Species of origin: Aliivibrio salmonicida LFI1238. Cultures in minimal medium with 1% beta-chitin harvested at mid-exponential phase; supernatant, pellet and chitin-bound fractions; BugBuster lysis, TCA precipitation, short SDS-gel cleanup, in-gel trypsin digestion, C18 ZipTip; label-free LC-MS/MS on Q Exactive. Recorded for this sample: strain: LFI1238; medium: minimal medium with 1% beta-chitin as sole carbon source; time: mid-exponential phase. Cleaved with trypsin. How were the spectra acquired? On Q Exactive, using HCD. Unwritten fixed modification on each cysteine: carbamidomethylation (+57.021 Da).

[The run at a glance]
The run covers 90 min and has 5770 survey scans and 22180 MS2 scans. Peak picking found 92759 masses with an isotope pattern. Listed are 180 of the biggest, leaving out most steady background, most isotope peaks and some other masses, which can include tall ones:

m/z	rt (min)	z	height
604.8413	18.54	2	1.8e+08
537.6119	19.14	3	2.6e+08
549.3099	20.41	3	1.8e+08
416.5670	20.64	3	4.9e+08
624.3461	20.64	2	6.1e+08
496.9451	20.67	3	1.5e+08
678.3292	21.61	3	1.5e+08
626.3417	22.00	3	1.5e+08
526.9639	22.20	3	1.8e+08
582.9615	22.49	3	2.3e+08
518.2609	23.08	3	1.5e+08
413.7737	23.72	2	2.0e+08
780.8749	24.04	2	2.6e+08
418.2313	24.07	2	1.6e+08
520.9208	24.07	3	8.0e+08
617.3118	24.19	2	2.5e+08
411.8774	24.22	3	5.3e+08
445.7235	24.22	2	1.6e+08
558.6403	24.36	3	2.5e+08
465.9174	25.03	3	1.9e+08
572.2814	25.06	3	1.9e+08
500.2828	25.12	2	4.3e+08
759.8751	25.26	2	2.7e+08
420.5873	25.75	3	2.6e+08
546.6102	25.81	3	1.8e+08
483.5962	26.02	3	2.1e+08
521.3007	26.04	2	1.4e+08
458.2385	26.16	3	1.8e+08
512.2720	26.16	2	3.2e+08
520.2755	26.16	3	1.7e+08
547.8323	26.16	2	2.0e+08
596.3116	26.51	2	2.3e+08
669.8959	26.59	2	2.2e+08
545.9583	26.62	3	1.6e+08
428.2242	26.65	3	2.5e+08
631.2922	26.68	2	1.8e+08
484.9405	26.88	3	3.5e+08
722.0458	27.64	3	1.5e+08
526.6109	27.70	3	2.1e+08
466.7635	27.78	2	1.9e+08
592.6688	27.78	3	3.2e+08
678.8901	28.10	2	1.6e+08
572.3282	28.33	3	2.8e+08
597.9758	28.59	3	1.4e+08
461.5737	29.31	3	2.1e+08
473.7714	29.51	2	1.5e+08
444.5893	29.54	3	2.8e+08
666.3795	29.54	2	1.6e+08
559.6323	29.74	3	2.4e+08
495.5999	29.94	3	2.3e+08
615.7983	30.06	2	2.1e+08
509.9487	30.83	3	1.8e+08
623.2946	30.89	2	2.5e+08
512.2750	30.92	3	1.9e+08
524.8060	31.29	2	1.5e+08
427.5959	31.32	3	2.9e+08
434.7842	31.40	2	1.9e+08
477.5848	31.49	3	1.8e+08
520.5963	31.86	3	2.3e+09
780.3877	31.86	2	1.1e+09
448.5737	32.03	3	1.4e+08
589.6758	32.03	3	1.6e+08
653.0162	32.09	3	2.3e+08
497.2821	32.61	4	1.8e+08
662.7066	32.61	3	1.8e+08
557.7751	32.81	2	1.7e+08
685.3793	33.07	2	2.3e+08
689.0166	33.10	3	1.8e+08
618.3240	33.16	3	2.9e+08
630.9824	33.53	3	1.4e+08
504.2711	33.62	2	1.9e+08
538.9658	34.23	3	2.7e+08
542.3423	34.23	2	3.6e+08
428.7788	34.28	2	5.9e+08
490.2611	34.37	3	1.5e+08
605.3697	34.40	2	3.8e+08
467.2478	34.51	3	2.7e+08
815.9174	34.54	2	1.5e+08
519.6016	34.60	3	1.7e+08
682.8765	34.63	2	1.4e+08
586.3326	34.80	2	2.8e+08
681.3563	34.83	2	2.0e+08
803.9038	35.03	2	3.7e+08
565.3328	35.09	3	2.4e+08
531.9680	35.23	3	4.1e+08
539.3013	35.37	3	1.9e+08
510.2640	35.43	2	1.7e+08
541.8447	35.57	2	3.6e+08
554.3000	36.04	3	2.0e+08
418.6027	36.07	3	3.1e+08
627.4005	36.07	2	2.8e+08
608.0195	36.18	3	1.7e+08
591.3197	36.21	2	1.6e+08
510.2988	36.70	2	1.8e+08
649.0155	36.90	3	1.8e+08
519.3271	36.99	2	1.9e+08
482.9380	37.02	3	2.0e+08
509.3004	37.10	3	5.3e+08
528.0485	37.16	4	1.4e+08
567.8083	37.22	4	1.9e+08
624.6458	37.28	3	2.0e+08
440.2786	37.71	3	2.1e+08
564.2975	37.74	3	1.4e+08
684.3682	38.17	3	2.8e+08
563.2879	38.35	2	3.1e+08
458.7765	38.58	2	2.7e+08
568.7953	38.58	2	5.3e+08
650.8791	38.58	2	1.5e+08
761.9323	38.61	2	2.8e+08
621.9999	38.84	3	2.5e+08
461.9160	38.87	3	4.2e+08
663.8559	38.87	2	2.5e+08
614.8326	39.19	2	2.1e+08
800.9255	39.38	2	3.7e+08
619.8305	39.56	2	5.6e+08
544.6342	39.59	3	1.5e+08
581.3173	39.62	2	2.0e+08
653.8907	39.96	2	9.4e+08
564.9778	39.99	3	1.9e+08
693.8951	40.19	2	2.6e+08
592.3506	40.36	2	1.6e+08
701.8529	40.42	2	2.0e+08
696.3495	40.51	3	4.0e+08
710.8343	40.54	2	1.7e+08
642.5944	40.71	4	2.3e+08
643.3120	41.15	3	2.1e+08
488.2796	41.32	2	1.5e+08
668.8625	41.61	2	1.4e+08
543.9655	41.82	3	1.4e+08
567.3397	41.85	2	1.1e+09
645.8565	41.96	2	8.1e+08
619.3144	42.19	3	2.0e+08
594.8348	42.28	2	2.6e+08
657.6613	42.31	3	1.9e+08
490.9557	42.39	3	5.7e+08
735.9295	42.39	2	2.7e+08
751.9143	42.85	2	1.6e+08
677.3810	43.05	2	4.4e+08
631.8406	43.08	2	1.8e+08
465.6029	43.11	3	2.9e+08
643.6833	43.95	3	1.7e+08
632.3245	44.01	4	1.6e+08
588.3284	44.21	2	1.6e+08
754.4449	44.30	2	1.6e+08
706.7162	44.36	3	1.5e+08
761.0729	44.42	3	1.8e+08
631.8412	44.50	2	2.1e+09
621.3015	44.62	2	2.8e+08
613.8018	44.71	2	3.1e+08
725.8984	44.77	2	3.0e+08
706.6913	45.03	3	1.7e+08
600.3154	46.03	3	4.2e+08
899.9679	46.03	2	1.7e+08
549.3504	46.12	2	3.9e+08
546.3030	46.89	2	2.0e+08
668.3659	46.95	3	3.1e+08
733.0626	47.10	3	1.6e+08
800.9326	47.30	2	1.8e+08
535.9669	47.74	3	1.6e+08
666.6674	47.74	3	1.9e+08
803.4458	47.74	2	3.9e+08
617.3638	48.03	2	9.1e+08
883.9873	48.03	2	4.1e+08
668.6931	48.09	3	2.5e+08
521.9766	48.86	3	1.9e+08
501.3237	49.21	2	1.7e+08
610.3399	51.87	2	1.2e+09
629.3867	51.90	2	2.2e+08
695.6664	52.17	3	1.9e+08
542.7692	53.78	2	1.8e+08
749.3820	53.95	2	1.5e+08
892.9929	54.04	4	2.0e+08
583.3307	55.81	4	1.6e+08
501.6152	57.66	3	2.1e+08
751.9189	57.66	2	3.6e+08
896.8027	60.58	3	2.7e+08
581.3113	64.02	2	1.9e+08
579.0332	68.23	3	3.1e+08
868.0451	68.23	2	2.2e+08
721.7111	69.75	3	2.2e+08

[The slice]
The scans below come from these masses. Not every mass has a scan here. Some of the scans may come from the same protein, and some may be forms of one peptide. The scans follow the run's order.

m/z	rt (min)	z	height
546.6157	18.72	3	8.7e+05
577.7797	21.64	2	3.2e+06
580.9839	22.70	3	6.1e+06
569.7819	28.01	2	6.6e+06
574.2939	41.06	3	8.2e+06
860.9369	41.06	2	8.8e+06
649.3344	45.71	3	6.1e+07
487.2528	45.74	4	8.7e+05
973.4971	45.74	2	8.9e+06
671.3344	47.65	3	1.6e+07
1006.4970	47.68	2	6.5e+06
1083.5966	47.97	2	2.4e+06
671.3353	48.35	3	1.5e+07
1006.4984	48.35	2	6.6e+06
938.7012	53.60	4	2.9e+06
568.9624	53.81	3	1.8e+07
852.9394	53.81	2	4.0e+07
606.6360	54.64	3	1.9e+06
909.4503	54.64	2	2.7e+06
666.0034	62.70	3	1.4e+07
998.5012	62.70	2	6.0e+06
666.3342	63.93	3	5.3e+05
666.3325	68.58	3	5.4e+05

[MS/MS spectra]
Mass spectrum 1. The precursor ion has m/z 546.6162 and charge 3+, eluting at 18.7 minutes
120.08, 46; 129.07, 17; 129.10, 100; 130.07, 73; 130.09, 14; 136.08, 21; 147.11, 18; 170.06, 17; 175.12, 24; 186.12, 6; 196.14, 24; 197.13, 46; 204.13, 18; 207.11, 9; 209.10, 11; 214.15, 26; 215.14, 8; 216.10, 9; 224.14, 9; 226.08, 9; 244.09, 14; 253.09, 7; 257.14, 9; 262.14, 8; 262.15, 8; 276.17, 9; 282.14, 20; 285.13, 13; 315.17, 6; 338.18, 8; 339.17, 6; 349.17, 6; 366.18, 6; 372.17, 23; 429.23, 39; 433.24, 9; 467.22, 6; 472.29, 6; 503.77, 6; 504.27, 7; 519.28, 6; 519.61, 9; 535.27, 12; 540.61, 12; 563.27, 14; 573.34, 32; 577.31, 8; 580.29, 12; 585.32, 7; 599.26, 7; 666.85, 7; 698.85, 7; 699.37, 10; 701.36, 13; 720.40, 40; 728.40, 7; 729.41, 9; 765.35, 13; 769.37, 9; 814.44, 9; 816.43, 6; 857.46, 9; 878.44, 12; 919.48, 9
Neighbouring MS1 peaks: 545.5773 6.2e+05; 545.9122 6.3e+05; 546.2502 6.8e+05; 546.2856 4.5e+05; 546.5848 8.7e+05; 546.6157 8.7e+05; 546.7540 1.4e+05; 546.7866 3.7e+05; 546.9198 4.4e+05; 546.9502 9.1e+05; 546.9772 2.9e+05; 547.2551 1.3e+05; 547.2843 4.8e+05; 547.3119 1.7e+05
Ions assigned: y1 (147.11), y2 (204.13), y4 (433.24), y7 (765.35), y8 (878.44), y9(2+) (503.77), y10(2+) (577.31), y12(2+) (698.85), y1-H2O (129.10), y1-NH3 (130.09), y2-H2O (186.12), y3-NH3 (315.17), y7-CH4SO (701.36), y8-CH4SO (814.44), y12-CH4SO(2+) (666.85), b2-H2O (224.14), b3-H2O (338.18), b3-NH3 (339.17), b4-H2O (467.22), a2 (214.15), p-H2O(3+) (540.61), imm(F) (120.08), y9(2+) iso1 (504.27)
Candidates:
* QINEFKLGM(+15.99)QTQGK	very high

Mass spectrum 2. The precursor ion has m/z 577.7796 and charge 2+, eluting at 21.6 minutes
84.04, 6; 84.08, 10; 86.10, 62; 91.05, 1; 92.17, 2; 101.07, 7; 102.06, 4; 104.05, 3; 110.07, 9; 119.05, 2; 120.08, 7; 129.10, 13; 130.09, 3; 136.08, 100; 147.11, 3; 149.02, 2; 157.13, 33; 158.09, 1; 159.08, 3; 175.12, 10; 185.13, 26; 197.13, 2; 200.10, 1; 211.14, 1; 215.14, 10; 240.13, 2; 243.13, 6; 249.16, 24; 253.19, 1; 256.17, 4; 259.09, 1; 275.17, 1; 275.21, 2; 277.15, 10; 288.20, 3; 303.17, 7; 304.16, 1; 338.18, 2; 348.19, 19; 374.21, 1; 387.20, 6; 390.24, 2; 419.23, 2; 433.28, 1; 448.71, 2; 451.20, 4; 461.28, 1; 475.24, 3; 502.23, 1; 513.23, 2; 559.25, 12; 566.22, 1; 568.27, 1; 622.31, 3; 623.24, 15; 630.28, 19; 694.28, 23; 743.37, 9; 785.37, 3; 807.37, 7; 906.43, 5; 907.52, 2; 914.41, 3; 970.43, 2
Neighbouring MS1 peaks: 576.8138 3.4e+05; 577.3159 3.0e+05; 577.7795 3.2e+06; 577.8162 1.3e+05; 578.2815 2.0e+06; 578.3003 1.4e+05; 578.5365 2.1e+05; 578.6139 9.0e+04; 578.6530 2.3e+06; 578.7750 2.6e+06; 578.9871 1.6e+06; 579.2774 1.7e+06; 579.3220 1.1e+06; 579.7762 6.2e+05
Ions assigned: y1 (175.12), y2 (304.16), y3 (451.20), y4 (566.22), y5 (623.24), y6 (694.28), y7 (807.37), y8 (970.43), b2 (185.13), b3 (348.19), b4 (461.28), y1-NH3 (158.09), y3-CH4SO (387.20), y4-CH4SO (502.23), y5-CH4SO (559.25), y6-CH4SO (630.28), y7-CH4SO (743.37), y8-CH4SO (906.43), a2 (157.13), a4 (433.28), int(LY-CO) (249.16), int(LY) (277.15), int(LYL) (390.24), imm(E-H2O) (84.04), imm(L/I) (86.10), imm(E) (102.06), imm(M) (104.05), imm(Y) (136.08)
Candidates:
* ALYLAGDM(+15.99)ER	very high

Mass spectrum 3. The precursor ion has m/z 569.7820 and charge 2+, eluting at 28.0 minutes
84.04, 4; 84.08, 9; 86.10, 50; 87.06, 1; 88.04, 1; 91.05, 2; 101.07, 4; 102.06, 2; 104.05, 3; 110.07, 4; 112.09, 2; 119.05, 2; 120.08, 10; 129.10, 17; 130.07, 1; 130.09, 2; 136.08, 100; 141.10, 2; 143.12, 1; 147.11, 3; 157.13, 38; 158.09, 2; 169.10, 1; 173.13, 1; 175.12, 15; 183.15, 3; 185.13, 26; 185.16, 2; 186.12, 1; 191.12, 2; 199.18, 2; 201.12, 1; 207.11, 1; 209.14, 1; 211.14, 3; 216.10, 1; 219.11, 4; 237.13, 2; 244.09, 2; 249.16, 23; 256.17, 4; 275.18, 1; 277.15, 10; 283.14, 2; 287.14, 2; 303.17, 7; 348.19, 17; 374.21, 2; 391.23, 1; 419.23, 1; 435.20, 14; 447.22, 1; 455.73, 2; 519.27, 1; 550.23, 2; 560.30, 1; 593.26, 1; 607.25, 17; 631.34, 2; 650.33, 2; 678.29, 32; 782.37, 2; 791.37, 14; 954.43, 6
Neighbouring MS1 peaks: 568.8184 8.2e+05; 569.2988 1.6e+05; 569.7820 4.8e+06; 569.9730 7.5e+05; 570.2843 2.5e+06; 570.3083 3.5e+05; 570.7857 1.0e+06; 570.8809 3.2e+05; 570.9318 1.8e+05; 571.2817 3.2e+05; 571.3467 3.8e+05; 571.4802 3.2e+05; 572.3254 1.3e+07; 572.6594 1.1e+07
Compared with scan 2, the neutral mass is about 16.00 Da lighter. The peaks in common include scan 2's b2, b3 and y1. Moved by the same mass: scan 2's y3 to 435.20, y4 to 550.23, y5 to 607.25, y6 to 678.29, y7 to 791.37.
Ions assigned: y1 (175.12), y3 (435.20), y4 (550.23), y5 (607.25), y6 (678.29), y7 (791.37), y8 (954.43), b2 (185.13), b3 (348.19), y1-NH3 (158.09), y2-NH3 (287.14), a2 (157.13), int(AGD) (244.09), int(LY-CO) (249.16), int(LY) (277.15), imm(E-H2O) (84.04), imm(L/I) (86.10), imm(D) (88.04), imm(E) (102.06), imm(M) (104.05), imm(R-NH3) (112.09), imm(Y) (136.08)
Candidates:
* ALYLAGDMER	very high
Another precursor seems to contribute: HVINADVSQLALDNAK, charge 3, m/z 569.97; its peaks: y1 (147.11), b2 (237.13), y4 (447.22), y5 (560.30), y6 (631.34), b6 (650.33)

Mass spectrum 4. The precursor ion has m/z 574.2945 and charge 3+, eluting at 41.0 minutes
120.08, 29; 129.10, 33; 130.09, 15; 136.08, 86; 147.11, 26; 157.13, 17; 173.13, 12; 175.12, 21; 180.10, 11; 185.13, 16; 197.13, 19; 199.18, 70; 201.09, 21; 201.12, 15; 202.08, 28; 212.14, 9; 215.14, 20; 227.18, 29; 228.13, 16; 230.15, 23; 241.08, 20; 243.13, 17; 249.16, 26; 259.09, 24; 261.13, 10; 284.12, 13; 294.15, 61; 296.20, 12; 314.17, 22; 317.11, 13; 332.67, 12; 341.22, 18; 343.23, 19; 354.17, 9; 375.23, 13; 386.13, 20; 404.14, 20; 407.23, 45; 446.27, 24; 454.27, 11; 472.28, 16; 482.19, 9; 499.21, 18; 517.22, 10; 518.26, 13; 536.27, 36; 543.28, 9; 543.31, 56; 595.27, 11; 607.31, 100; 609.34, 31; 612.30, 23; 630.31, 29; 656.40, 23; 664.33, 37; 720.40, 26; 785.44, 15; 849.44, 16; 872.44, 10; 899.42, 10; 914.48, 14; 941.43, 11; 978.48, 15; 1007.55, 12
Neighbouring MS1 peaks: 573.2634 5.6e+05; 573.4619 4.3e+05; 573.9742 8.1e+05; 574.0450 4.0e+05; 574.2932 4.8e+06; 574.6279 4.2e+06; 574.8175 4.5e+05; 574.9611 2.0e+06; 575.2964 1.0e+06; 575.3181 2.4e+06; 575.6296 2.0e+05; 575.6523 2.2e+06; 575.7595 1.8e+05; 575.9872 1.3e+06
Ions assigned: y1 (147.11), y2 (294.15), y3 (407.23), y4 (536.27), y5 (607.31), y6 (720.40), y7 (849.44), y8 (978.48), b2 (227.18), b3 (341.22), b5 (543.28), b6 (630.31), b8 (872.44), y1-H2O (129.10), y1-NH3 (130.09), y2-CH4SO (230.15), y3-CH4SO (343.23), y4-CH4SO (472.28), y4-H2O (518.26), y5-CH4SO (543.31), y6-CH4SO (656.40), y7-CH4SO (785.44), y8-CH4SO (914.48), b6-H2O (612.30), a2 (199.18), int(EIA) (314.17), int(NSD) (317.11), int(NSDS) (404.14)
Candidates:
* IINSDSIEEIAEIM(+15.99)K	very high
Another precursor seems to contribute: LYALDHDALVYAISR, charge 3, m/z 573.97; its peaks: y1 (175.12), y3 (375.23), y4 (446.27), y5 (609.34), b8 (899.42), y9 (1007.55)

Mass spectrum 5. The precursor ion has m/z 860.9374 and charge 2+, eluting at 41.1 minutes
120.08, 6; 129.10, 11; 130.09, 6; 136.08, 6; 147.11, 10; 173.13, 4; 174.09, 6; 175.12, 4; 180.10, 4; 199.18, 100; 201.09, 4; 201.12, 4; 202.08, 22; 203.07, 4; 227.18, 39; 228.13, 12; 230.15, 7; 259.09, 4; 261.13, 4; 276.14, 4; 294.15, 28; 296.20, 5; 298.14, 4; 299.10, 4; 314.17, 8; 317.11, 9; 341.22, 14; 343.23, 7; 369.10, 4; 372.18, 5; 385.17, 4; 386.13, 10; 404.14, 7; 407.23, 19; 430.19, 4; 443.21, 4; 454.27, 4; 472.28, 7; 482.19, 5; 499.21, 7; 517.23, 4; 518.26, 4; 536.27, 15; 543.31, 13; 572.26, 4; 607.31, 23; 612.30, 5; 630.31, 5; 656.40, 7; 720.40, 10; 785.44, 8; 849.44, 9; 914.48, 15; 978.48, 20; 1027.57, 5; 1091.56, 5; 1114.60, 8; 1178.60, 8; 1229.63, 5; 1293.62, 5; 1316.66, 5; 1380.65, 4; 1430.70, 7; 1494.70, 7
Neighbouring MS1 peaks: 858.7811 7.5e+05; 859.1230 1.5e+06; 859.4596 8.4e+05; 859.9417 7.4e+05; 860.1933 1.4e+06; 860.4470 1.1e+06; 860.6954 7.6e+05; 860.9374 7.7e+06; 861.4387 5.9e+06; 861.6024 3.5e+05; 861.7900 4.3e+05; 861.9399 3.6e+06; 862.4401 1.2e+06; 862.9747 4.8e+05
The same neutral mass as scan 4, at another charge and at about the same time. The peaks in common include that scan's y1, y2, y3, y4, y5, y6, y7 and y8.
Ions assigned: y1 (147.11), y2 (294.15), y3 (407.23), y4 (536.27), y5 (607.31), y6 (720.40), y7 (849.44), y8 (978.48), y9 (1091.56), y10 (1178.60), y11 (1293.62), y12 (1380.65), y13 (1494.70), b2 (227.18), b3 (341.22), b6 (630.31), y1-H2O (129.10), y1-NH3 (130.09), y2-CH4SO (230.15), y2-H2O (276.14), y3-CH4SO (343.23), y4-CH4SO (472.28), y4-H2O (518.26), y5-CH4SO (543.31), y6-CH4SO (656.40), y7-CH4SO (785.44), y8-CH4SO (914.48), y9-CH4SO (1027.57), y10-CH4SO (1114.60), y11-CH4SO (1229.63), y12-CH4SO (1316.66), y13-CH4SO (1430.70), b6-H2O (612.30), a2 (199.18), int(SI-CO) (173.13), int(NS-CO) (174.09), int(AE) (201.09), int(SI) (201.12), int(NS) (202.08), int(SD) (203.07), int(IN) (228.13), int(EE) (259.09), int(IM(+15.99)) (261.13), int(NSD-H2O) (299.10), int(EIA) (314.17), int(NSD) (317.11), int(IEE) (372.18), int(NSDS) (404.14), int(INSD) (430.19), int(EEIA) (443.21)
Candidates:
* IINSDSIEEIAEIM(+15.99)K	very high

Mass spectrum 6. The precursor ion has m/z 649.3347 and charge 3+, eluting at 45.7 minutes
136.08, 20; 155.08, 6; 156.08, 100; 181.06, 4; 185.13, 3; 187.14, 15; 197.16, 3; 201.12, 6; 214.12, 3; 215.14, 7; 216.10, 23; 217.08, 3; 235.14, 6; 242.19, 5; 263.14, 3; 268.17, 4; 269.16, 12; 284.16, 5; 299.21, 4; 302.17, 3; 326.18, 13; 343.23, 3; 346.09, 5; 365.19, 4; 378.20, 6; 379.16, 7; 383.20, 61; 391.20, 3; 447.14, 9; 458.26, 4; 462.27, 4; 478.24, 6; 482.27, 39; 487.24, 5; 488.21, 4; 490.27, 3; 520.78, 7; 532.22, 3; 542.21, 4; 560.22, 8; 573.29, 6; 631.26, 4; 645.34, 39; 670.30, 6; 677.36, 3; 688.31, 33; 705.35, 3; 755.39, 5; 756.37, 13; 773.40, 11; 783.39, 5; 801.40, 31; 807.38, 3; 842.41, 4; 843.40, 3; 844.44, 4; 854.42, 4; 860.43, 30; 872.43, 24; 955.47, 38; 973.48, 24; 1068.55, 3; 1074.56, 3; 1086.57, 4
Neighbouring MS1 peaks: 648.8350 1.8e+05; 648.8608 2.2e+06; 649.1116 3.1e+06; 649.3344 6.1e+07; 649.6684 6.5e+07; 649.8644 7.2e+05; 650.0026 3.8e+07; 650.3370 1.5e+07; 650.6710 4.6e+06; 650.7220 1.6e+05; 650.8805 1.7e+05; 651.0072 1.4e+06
Ions assigned: y1 (156.08), y2 (269.16), y3 (326.18), y4 (383.20), y5 (482.27), y6 (645.34), y7 (773.40), y8 (860.43), y10 (1074.56), b2 (242.19), b3 (343.23), b4 (458.26), b5 (573.29), b6 (688.31), b7 (801.40), b8 (872.43), b9 (973.48), b9(2+) (487.24), b10 (1086.57), y4-H2O (365.19), y7-NH3 (756.37), y8-H2O (842.41), y8-NH3 (843.40), b6-H2O (670.30), b7-H2O (783.39), b8-H2O (854.42), b9-H2O (955.47), b9-H2O(2+) (478.24), b10-H2O (1068.55), a8 (844.44), int(IA) (185.13), int(LT-CO) (187.14), int(LS) (201.12), int(VGG) (214.12), int(LT) (215.14), int(SQ) (216.10), int(TD) (217.08), int(YV-CO) (235.14), int(YV) (263.14), int(TLS-H2O) (284.16), int(TLS) (302.17), int(DDD) (346.09), int(SQY) (379.16), int(QYV) (391.20), int(TDDD) (447.14), imm(Y) (136.08)
Candidates:
* KLTDDDIATLSQYVGGLH	very high

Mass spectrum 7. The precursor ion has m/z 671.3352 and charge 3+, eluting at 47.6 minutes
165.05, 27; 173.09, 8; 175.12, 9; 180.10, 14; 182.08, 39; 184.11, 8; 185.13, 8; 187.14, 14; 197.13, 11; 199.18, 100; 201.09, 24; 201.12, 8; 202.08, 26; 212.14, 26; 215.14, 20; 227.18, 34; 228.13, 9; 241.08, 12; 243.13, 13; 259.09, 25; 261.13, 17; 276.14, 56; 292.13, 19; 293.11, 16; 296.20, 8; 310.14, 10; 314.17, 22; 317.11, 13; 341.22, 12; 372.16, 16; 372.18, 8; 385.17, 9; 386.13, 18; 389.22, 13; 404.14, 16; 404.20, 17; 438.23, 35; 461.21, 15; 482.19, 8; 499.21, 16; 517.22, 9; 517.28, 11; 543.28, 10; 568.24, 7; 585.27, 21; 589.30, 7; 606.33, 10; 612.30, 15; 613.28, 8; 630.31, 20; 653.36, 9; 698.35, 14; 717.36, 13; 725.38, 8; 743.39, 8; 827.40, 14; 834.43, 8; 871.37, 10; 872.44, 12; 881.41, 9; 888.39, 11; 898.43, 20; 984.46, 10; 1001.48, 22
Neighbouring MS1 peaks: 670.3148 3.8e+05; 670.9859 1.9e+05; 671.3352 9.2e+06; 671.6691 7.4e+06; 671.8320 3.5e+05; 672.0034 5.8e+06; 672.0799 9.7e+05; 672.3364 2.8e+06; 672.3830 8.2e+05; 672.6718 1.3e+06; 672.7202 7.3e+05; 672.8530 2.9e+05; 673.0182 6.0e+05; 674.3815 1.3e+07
Against scan 4, the neutral mass is about 291.12 Da heavier. Shared peaks include scan 4's b2, b3, b5, b6 and b8. Moved by the same mass: scan 4's y1 to 438.23 (y3 here), y2 to 585.27 (y4 here), y3 to 698.35 (y5 here), y4 to 827.40 (y6 here), y5 to 898.43 (y7 here).
Ions assigned: y1 (182.08), y2 (310.14), y3 (438.23), y4 (585.27), y5 (698.35), y6 (827.40), y7 (898.43), b2 (227.18), b3 (341.22), b5 (543.28), b6 (630.31), b7 (743.39), b8 (872.44), b9 (1001.48), y2-H2O (292.13), y2-NH3 (293.11), y4-NH3 (568.24), y7-CH4SO (834.43), y7-NH3 (881.41), b6-H2O (612.30), b6-NH3 (613.28), b7-H2O (725.38), b9-NH3 (984.46), a2 (199.18), int(AE-CO) (173.09), int(IA) (185.13), int(AE) (201.09), int(SI) (201.12), int(NS) (202.08), int(IE-CO) (215.14), int(IN) (228.13), int(EE-H2O) (241.08), int(IE) (243.13), int(EE) (259.09), int(IM(+15.99)) (261.13), int(M(+15.99)K) (276.14), int(EIA) (314.17), int(NSD) (317.11), int(IEE) (372.18), int(IM(+15.99)K) (389.22), int(NSDS) (404.14), int(M(+15.99)KQ) (404.20), int(AEIM(+15.99)) (461.21), int(IM(+15.99)KQ) (517.28)
Candidates:
* IINSDSIEEIAEIM(+15.99)KQY	very high

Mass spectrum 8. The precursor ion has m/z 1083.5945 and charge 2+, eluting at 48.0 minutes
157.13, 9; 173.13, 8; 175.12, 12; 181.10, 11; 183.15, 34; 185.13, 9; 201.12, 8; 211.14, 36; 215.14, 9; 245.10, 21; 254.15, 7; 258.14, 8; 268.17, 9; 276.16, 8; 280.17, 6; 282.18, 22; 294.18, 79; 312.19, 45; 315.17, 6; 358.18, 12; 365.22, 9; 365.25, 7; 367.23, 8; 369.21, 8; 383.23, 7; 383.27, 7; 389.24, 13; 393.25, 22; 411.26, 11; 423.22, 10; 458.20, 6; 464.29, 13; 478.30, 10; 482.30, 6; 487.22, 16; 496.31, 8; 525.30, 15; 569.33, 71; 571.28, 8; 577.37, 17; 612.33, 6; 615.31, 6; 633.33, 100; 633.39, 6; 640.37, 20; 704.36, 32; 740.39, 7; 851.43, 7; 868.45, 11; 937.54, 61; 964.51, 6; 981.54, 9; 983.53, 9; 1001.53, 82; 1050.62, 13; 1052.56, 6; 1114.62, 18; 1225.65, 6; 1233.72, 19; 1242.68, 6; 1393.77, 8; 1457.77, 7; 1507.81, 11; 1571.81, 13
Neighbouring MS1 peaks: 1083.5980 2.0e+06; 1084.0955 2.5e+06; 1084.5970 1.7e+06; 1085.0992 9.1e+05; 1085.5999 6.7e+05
Ions assigned: y1 (175.12), y14 (1571.81), b4 (369.21), b5 (482.30), b5-H2O (464.29), b6-H2O (577.37)
Candidates:
* GTPLLLGDIADINLGPQM(+15.99)RR	low

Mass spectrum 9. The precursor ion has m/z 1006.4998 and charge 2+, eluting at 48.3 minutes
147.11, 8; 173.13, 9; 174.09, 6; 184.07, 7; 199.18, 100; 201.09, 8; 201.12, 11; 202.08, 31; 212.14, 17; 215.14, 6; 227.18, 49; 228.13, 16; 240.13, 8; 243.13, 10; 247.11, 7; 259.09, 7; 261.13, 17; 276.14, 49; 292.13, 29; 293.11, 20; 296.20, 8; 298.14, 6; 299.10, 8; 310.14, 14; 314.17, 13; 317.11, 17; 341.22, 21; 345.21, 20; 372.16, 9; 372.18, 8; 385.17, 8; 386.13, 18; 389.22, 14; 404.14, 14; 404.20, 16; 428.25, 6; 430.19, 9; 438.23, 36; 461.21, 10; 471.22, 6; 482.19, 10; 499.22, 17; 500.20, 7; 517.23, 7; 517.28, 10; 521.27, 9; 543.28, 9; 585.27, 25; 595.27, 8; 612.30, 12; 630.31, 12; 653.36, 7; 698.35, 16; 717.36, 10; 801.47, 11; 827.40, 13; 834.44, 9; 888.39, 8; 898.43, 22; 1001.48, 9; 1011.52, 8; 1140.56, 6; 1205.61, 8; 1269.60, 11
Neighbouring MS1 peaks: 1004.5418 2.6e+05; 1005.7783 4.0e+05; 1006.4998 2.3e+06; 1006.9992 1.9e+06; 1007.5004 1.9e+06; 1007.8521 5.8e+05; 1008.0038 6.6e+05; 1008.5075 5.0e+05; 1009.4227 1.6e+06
Same neutral mass as scan 7, in a different charge state. Recurring here: scan 7's b6, b9, y2, y3, y4, y5, y6 and y7.
Ions assigned: y2 (310.14), y3 (438.23), y4 (585.27), y5 (698.35), y6 (827.40), y7 (898.43), y8 (1011.52), y9 (1140.56), y10 (1269.60), b2 (227.18), b3 (341.22), b4 (428.25), b5 (543.28), b6 (630.31), b9 (1001.48), y2-H2O (292.13), y2-NH3 (293.11), y4-CH4SO (521.27), y7-CH4SO (834.44), y10-CH4SO (1205.61), b6-H2O (612.30), a2 (199.18), int(SI-CO) (173.13), int(NS-CO) (174.09), int(NS-H2O) (184.07), int(AE) (201.09), int(SI) (201.12), int(NS) (202.08), int(IE-CO) (215.14), int(IN) (228.13), int(IE) (243.13), int(EE) (259.09), int(IM(+15.99)) (261.13), int(M(+15.99)K) (276.14), int(NSD-H2O) (299.10), int(EIA) (314.17), int(NSD) (317.11), int(IEE) (372.18), int(IM(+15.99)K) (389.22), int(NSDS) (404.14), int(M(+15.99)KQ) (404.20), int(INSD) (430.19), int(AEIM(+15.99)) (461.21), int(IM(+15.99)KQ) (517.28)
Candidates:
* IINSDSIEEIAEIM(+15.99)KQY	very high

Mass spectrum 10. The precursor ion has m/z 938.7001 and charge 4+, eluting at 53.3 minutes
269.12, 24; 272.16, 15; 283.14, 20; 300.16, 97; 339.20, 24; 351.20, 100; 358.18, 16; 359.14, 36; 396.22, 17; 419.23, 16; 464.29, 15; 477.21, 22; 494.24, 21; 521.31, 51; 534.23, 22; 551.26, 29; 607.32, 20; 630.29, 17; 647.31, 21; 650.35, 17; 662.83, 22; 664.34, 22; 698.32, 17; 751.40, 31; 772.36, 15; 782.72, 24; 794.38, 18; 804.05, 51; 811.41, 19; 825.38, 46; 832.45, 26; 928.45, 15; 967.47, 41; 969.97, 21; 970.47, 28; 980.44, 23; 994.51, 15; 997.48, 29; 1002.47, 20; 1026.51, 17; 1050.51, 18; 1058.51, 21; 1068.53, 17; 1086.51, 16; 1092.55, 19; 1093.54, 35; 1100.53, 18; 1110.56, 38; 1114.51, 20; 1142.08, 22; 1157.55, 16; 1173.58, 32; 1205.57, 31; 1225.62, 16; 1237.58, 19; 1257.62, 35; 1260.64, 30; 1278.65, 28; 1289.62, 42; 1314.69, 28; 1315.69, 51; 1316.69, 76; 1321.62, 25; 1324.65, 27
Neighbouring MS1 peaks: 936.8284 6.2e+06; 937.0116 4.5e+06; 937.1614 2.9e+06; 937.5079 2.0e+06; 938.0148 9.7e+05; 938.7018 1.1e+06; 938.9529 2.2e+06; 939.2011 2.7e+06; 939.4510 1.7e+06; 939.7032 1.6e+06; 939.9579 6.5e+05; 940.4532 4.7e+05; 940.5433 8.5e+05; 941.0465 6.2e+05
Ions assigned: no assignments
Candidates: unidentified

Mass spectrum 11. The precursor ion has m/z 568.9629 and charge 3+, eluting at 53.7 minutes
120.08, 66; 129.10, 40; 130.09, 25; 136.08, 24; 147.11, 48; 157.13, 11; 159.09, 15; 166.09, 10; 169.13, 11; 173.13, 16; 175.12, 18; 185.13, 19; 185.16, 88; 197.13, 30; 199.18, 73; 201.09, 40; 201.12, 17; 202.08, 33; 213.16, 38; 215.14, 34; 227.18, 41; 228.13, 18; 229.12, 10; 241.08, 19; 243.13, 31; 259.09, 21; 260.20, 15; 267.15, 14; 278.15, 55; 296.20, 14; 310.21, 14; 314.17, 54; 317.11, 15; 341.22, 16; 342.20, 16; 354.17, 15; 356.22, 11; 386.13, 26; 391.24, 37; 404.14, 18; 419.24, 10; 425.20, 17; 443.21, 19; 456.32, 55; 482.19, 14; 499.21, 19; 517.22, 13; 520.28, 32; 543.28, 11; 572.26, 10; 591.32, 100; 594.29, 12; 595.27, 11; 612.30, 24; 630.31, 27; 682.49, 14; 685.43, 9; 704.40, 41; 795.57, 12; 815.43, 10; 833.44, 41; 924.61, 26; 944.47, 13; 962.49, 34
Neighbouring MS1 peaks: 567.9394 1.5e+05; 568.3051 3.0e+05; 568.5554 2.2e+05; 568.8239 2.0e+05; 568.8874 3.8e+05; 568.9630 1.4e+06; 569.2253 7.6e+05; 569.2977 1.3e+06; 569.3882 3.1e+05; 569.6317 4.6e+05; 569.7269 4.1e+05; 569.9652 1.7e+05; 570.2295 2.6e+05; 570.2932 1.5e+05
Compared with scan 5, this peptide measures about 15.99 Da lighter. Shared peaks include that scan's b2, b3, b6 and y1. Shifted by that mass: scan 5's y2 to 278.15, y3 to 391.24, y4 to 520.28, y5 to 591.32, y6 to 704.40.
Ions assigned: y1 (147.11), y2 (278.15), y3 (391.24), y4 (520.28), y5 (591.32), y6 (704.40), y7 (833.44), y8 (962.49), b2 (227.18), b3 (341.22), b5 (543.28), b6 (630.31), y1-H2O (129.10), y1-NH3 (130.09), y7-H2O (815.43), y8-H2O (944.47), b6-H2O (612.30), a2 (199.18), int(EIA) (314.17), int(NSD) (317.11), int(NSDS) (404.14), int(EEIA) (443.21)
Candidates:
* IINSDSIEEIAEIMK	very high

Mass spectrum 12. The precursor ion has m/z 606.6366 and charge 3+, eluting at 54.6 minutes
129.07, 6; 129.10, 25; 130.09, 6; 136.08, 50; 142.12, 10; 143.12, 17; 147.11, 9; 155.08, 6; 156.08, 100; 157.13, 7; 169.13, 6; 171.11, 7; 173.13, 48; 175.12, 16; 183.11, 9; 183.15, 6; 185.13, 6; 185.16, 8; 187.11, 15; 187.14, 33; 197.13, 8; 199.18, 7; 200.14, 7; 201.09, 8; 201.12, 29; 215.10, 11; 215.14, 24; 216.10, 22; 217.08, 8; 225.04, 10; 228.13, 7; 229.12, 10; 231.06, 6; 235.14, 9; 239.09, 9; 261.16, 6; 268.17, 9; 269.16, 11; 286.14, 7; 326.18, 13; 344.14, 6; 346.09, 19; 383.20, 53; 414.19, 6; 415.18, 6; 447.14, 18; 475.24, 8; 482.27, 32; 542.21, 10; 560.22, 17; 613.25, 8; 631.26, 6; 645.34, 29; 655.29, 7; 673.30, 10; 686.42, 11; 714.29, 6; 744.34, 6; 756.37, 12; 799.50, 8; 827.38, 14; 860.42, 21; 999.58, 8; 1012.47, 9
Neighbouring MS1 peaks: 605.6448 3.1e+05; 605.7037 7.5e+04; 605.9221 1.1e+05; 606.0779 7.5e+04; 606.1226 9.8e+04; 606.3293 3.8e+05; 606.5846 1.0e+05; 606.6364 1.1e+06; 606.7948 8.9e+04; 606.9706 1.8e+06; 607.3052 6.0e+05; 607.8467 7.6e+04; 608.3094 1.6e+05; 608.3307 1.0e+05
Relative to scan 6, the neutral mass is about 128.09 Da lighter. Recurring here: that scan's y1, y2, y3, y4, y5, y6 and y8. Moved by the same mass: that scan's b3 to 215.14 (b2 here), b6 to 560.22 (b5 here), b7 to 673.30 (b6 here), b8 to 744.34 (b7 here).
Ions assigned: y1 (156.08), y2 (269.16), y3 (326.18), y4 (383.20), y5 (482.27), y6 (645.34), y8 (860.42), b2 (215.14), b5 (560.22), b6 (673.30), b7 (744.34), y7-NH3 (756.37), b2-H2O (197.13), b5-H2O (542.21), b6-H2O (655.29), b8-H2O (827.38), a2 (187.14), int(GL-CO) (143.12), int(IA-CO) (157.13), int(GL) (171.11), int(LS-CO) (173.13), int(LS-H2O) (183.11), int(IA) (185.13), int(LS) (201.12), int(SQ) (216.10), int(TD) (217.08), int(GGL) (228.13), int(DI) (229.12), int(DD) (231.06), int(DDI) (344.14), int(DDD) (346.09), int(DDIA) (415.18), int(TDDD) (447.14), imm(Y) (136.08)
Candidates:
* LTDDDIATLSQYVGGLH	very high

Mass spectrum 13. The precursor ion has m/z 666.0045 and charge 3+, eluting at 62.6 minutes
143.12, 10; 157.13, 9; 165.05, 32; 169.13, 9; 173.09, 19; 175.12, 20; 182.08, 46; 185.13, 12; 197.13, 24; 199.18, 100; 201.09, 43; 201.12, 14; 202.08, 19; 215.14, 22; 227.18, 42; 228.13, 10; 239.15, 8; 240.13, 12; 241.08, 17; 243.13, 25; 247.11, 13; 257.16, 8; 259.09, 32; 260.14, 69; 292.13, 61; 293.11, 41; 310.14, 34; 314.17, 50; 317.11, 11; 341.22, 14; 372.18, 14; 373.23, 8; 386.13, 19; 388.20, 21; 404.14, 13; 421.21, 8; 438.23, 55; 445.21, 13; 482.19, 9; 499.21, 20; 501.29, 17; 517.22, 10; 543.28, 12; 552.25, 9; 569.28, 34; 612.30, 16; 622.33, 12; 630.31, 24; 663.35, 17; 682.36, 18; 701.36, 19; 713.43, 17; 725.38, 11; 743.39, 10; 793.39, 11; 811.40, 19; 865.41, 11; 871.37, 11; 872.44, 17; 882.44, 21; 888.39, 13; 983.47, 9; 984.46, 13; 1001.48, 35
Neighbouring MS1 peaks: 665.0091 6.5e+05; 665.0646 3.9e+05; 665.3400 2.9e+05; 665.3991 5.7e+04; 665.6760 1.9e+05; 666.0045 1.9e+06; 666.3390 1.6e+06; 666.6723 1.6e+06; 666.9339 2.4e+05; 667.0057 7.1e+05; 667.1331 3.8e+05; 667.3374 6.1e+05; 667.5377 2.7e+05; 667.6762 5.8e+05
Compared with scan 7, the neutral mass is about 15.99 Da lighter. Recurring here: that scan's b5, b6, b7, b8, b9, y1, y2 and y3. Moved by the same mass: that scan's y4 to 569.28, y5 to 682.36, y6 to 811.40, y7 to 882.44.
Ions assigned: y1 (182.08), y2 (310.14), y3 (438.23), y4 (569.28), y5 (682.36), y6 (811.40), y7 (882.44), b2 (227.18), b3 (341.22), b5 (543.28), b6 (630.31), b7 (743.39), b8 (872.44), b9 (1001.48), y2-H2O (292.13), y2-NH3 (293.11), y3-NH3 (421.21), y4-NH3 (552.25), y6-H2O (793.39), y7-NH3 (865.41), b6-H2O (612.30), b7-H2O (725.38), b9-H2O (983.47), b9-NH3 (984.46), a2 (199.18), int(IA-CO) (157.13), int(AE-CO) (173.09), int(IA) (185.13), int(AE) (201.09), int(SI) (201.12), int(NS) (202.08), int(IE-CO) (215.14), int(IN) (228.13), int(EE-H2O) (241.08), int(IE) (243.13), int(KQ) (257.16), int(EE) (259.09), int(MK) (260.14), int(EIA) (314.17), int(NSD) (317.11), int(IEE) (372.18), int(IMK) (373.23), int(MKQ) (388.20), int(NSDS) (404.14), int(AEIM) (445.21), int(IMKQ) (501.29)
Candidates:
* IINSDSIEEIAEIMKQY	very high

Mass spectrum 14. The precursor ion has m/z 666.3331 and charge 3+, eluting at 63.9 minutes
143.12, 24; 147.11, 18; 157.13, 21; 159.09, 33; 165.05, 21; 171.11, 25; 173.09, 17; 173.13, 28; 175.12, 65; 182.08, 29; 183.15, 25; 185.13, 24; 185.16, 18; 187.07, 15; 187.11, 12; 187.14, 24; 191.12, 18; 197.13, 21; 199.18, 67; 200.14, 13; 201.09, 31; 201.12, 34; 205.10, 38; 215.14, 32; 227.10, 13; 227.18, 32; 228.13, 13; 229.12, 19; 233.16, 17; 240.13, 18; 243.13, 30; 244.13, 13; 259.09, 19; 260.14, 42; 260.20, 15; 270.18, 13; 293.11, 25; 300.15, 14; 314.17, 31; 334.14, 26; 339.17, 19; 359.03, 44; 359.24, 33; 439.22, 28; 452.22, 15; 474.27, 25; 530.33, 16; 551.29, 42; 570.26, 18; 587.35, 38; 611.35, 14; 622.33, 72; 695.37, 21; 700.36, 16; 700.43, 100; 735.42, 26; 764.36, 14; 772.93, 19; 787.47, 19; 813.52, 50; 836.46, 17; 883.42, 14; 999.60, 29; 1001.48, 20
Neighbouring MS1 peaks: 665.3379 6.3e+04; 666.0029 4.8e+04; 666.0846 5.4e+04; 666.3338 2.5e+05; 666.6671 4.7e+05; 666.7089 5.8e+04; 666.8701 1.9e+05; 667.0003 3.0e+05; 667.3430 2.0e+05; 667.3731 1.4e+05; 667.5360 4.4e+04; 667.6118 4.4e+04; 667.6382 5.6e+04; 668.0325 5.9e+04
Relative to scan 13, the neutral mass is about 0.99 Da heavier. Recurring here: scan 13's b2, b9 and y1. Shifted by that mass: scan 13's y3 to 439.22, y4 to 570.26, y7 to 883.42.
Ions assigned: y1 (182.08), y3 (439.22), y4 (570.26), y7 (883.42), b2 (227.18), b9 (1001.48), y2-H2O (293.11), a2 (199.18)
Candidates:
* IINSDSIEEIAEIMKQ(+0.98)Y	high

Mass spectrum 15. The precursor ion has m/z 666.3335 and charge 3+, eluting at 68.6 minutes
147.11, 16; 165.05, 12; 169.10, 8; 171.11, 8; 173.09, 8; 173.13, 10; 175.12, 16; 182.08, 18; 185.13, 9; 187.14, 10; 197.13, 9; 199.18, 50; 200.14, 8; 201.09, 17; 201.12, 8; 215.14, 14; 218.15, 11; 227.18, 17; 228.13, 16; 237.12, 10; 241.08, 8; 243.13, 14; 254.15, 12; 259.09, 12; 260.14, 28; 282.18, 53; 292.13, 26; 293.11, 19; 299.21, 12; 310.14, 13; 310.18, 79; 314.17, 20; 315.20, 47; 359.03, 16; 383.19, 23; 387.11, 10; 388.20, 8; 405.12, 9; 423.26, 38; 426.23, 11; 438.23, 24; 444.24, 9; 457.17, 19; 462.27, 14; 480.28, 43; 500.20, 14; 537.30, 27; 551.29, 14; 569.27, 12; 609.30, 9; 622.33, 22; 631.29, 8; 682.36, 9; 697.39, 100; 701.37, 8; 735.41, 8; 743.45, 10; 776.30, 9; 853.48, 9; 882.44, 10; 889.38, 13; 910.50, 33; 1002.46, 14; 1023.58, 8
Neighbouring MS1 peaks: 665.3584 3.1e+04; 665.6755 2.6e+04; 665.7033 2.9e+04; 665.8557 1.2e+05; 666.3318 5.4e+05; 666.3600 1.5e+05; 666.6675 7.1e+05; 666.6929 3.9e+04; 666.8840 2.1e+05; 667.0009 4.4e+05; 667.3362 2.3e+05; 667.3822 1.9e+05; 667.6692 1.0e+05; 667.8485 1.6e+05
Compared with scan 13, the neutral mass is about 0.99 Da heavier. Shared peaks include that scan's b2, y1, y2, y3, y4, y5 and y7. Shifted by that mass: scan 13's b6 to 631.29, b9 to 1002.46.
Ions assigned: y1 (182.08), y2 (310.14), y3 (438.23), y4 (569.27), y5 (682.36), y7 (882.44), b2 (227.18), b6 (631.29), b9 (1002.46), y2-H2O (292.13), y2-NH3 (293.11), a2 (199.18)
Candidates:
* IIN(+0.98)SDSIEEIAEIMKQY	high

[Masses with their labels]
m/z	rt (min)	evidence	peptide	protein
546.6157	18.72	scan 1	QINEFKLGM(+15.99)QTQGK	Cytochrome c (B6EPL0)
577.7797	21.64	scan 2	ALYLAGDM(+15.99)ER	Cytochrome c (B6EPL0)
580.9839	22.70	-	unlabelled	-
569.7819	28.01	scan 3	ALYLAGDMER	Cytochrome c (B6EPL0)
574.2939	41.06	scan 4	IINSDSIEEIAEIM(+15.99)K	Phosphotransferase enzyme II, A component (B6ES93)
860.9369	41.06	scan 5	IINSDSIEEIAEIM(+15.99)K	Phosphotransferase enzyme II, A component (B6ES93)
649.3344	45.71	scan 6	KLTDDDIATLSQYVGGLH	Cytochrome c (B6EPL0)
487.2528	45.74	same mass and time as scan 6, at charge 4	KLTDDDIATLSQYVGGLH	Cytochrome c (B6EPL0)
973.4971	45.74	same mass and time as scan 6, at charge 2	KLTDDDIATLSQYVGGLH	Cytochrome c (B6EPL0)
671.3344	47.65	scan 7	IINSDSIEEIAEIM(+15.99)KQY	Phosphotransferase enzyme II, A component (B6ES93)
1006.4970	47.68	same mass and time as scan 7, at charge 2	IINSDSIEEIAEIM(+15.99)KQY	Phosphotransferase enzyme II, A component (B6ES93)
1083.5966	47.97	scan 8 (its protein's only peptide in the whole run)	GTPLLLGDIADINLGPQM(+15.99)RR (only a guess)	cusA, if the peptide is right (rests on one peptide)
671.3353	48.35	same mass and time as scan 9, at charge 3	IINSDSIEEIAEIM(+15.99)KQY	Phosphotransferase enzyme II, A component (B6ES93)
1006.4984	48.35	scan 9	IINSDSIEEIAEIM(+15.99)KQY	Phosphotransferase enzyme II, A component (B6ES93)
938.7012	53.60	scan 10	unlabelled	-
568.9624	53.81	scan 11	IINSDSIEEIAEIMK	Phosphotransferase enzyme II, A component (B6ES93)
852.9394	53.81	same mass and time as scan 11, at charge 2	IINSDSIEEIAEIMK	Phosphotransferase enzyme II, A component (B6ES93)
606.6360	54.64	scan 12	LTDDDIATLSQYVGGLH	Cytochrome c (B6EPL0)
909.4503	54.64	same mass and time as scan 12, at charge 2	LTDDDIATLSQYVGGLH	Cytochrome c (B6EPL0)
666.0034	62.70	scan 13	IINSDSIEEIAEIMKQY	Phosphotransferase enzyme II, A component (B6ES93)
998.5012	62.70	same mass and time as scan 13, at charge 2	IINSDSIEEIAEIMKQY	Phosphotransferase enzyme II, A component (B6ES93)
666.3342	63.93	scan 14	IINSDSIEEIAEIMKQ(+0.98)Y	Phosphotransferase enzyme II, A component (B6ES93)
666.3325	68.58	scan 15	IIN(+0.98)SDSIEEIAEIMKQY	Phosphotransferase enzyme II, A component (B6ES93)

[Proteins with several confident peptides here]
- Scans 1, 2, 3, 6 and 12: 4 peptides of Cytochrome c (VSAL_I0229, B6EPL0). These scans cover residues 61-74, 121-130 and 188-205 of its 205 residues.
- Scans 4, 5, 7, 9, 11, 13, 14 and 15: 2 peptides of Phosphotransferase enzyme II, A component (VSAL_II0825, B6ES93). These scans cover residues 133-149 of its 149 residues.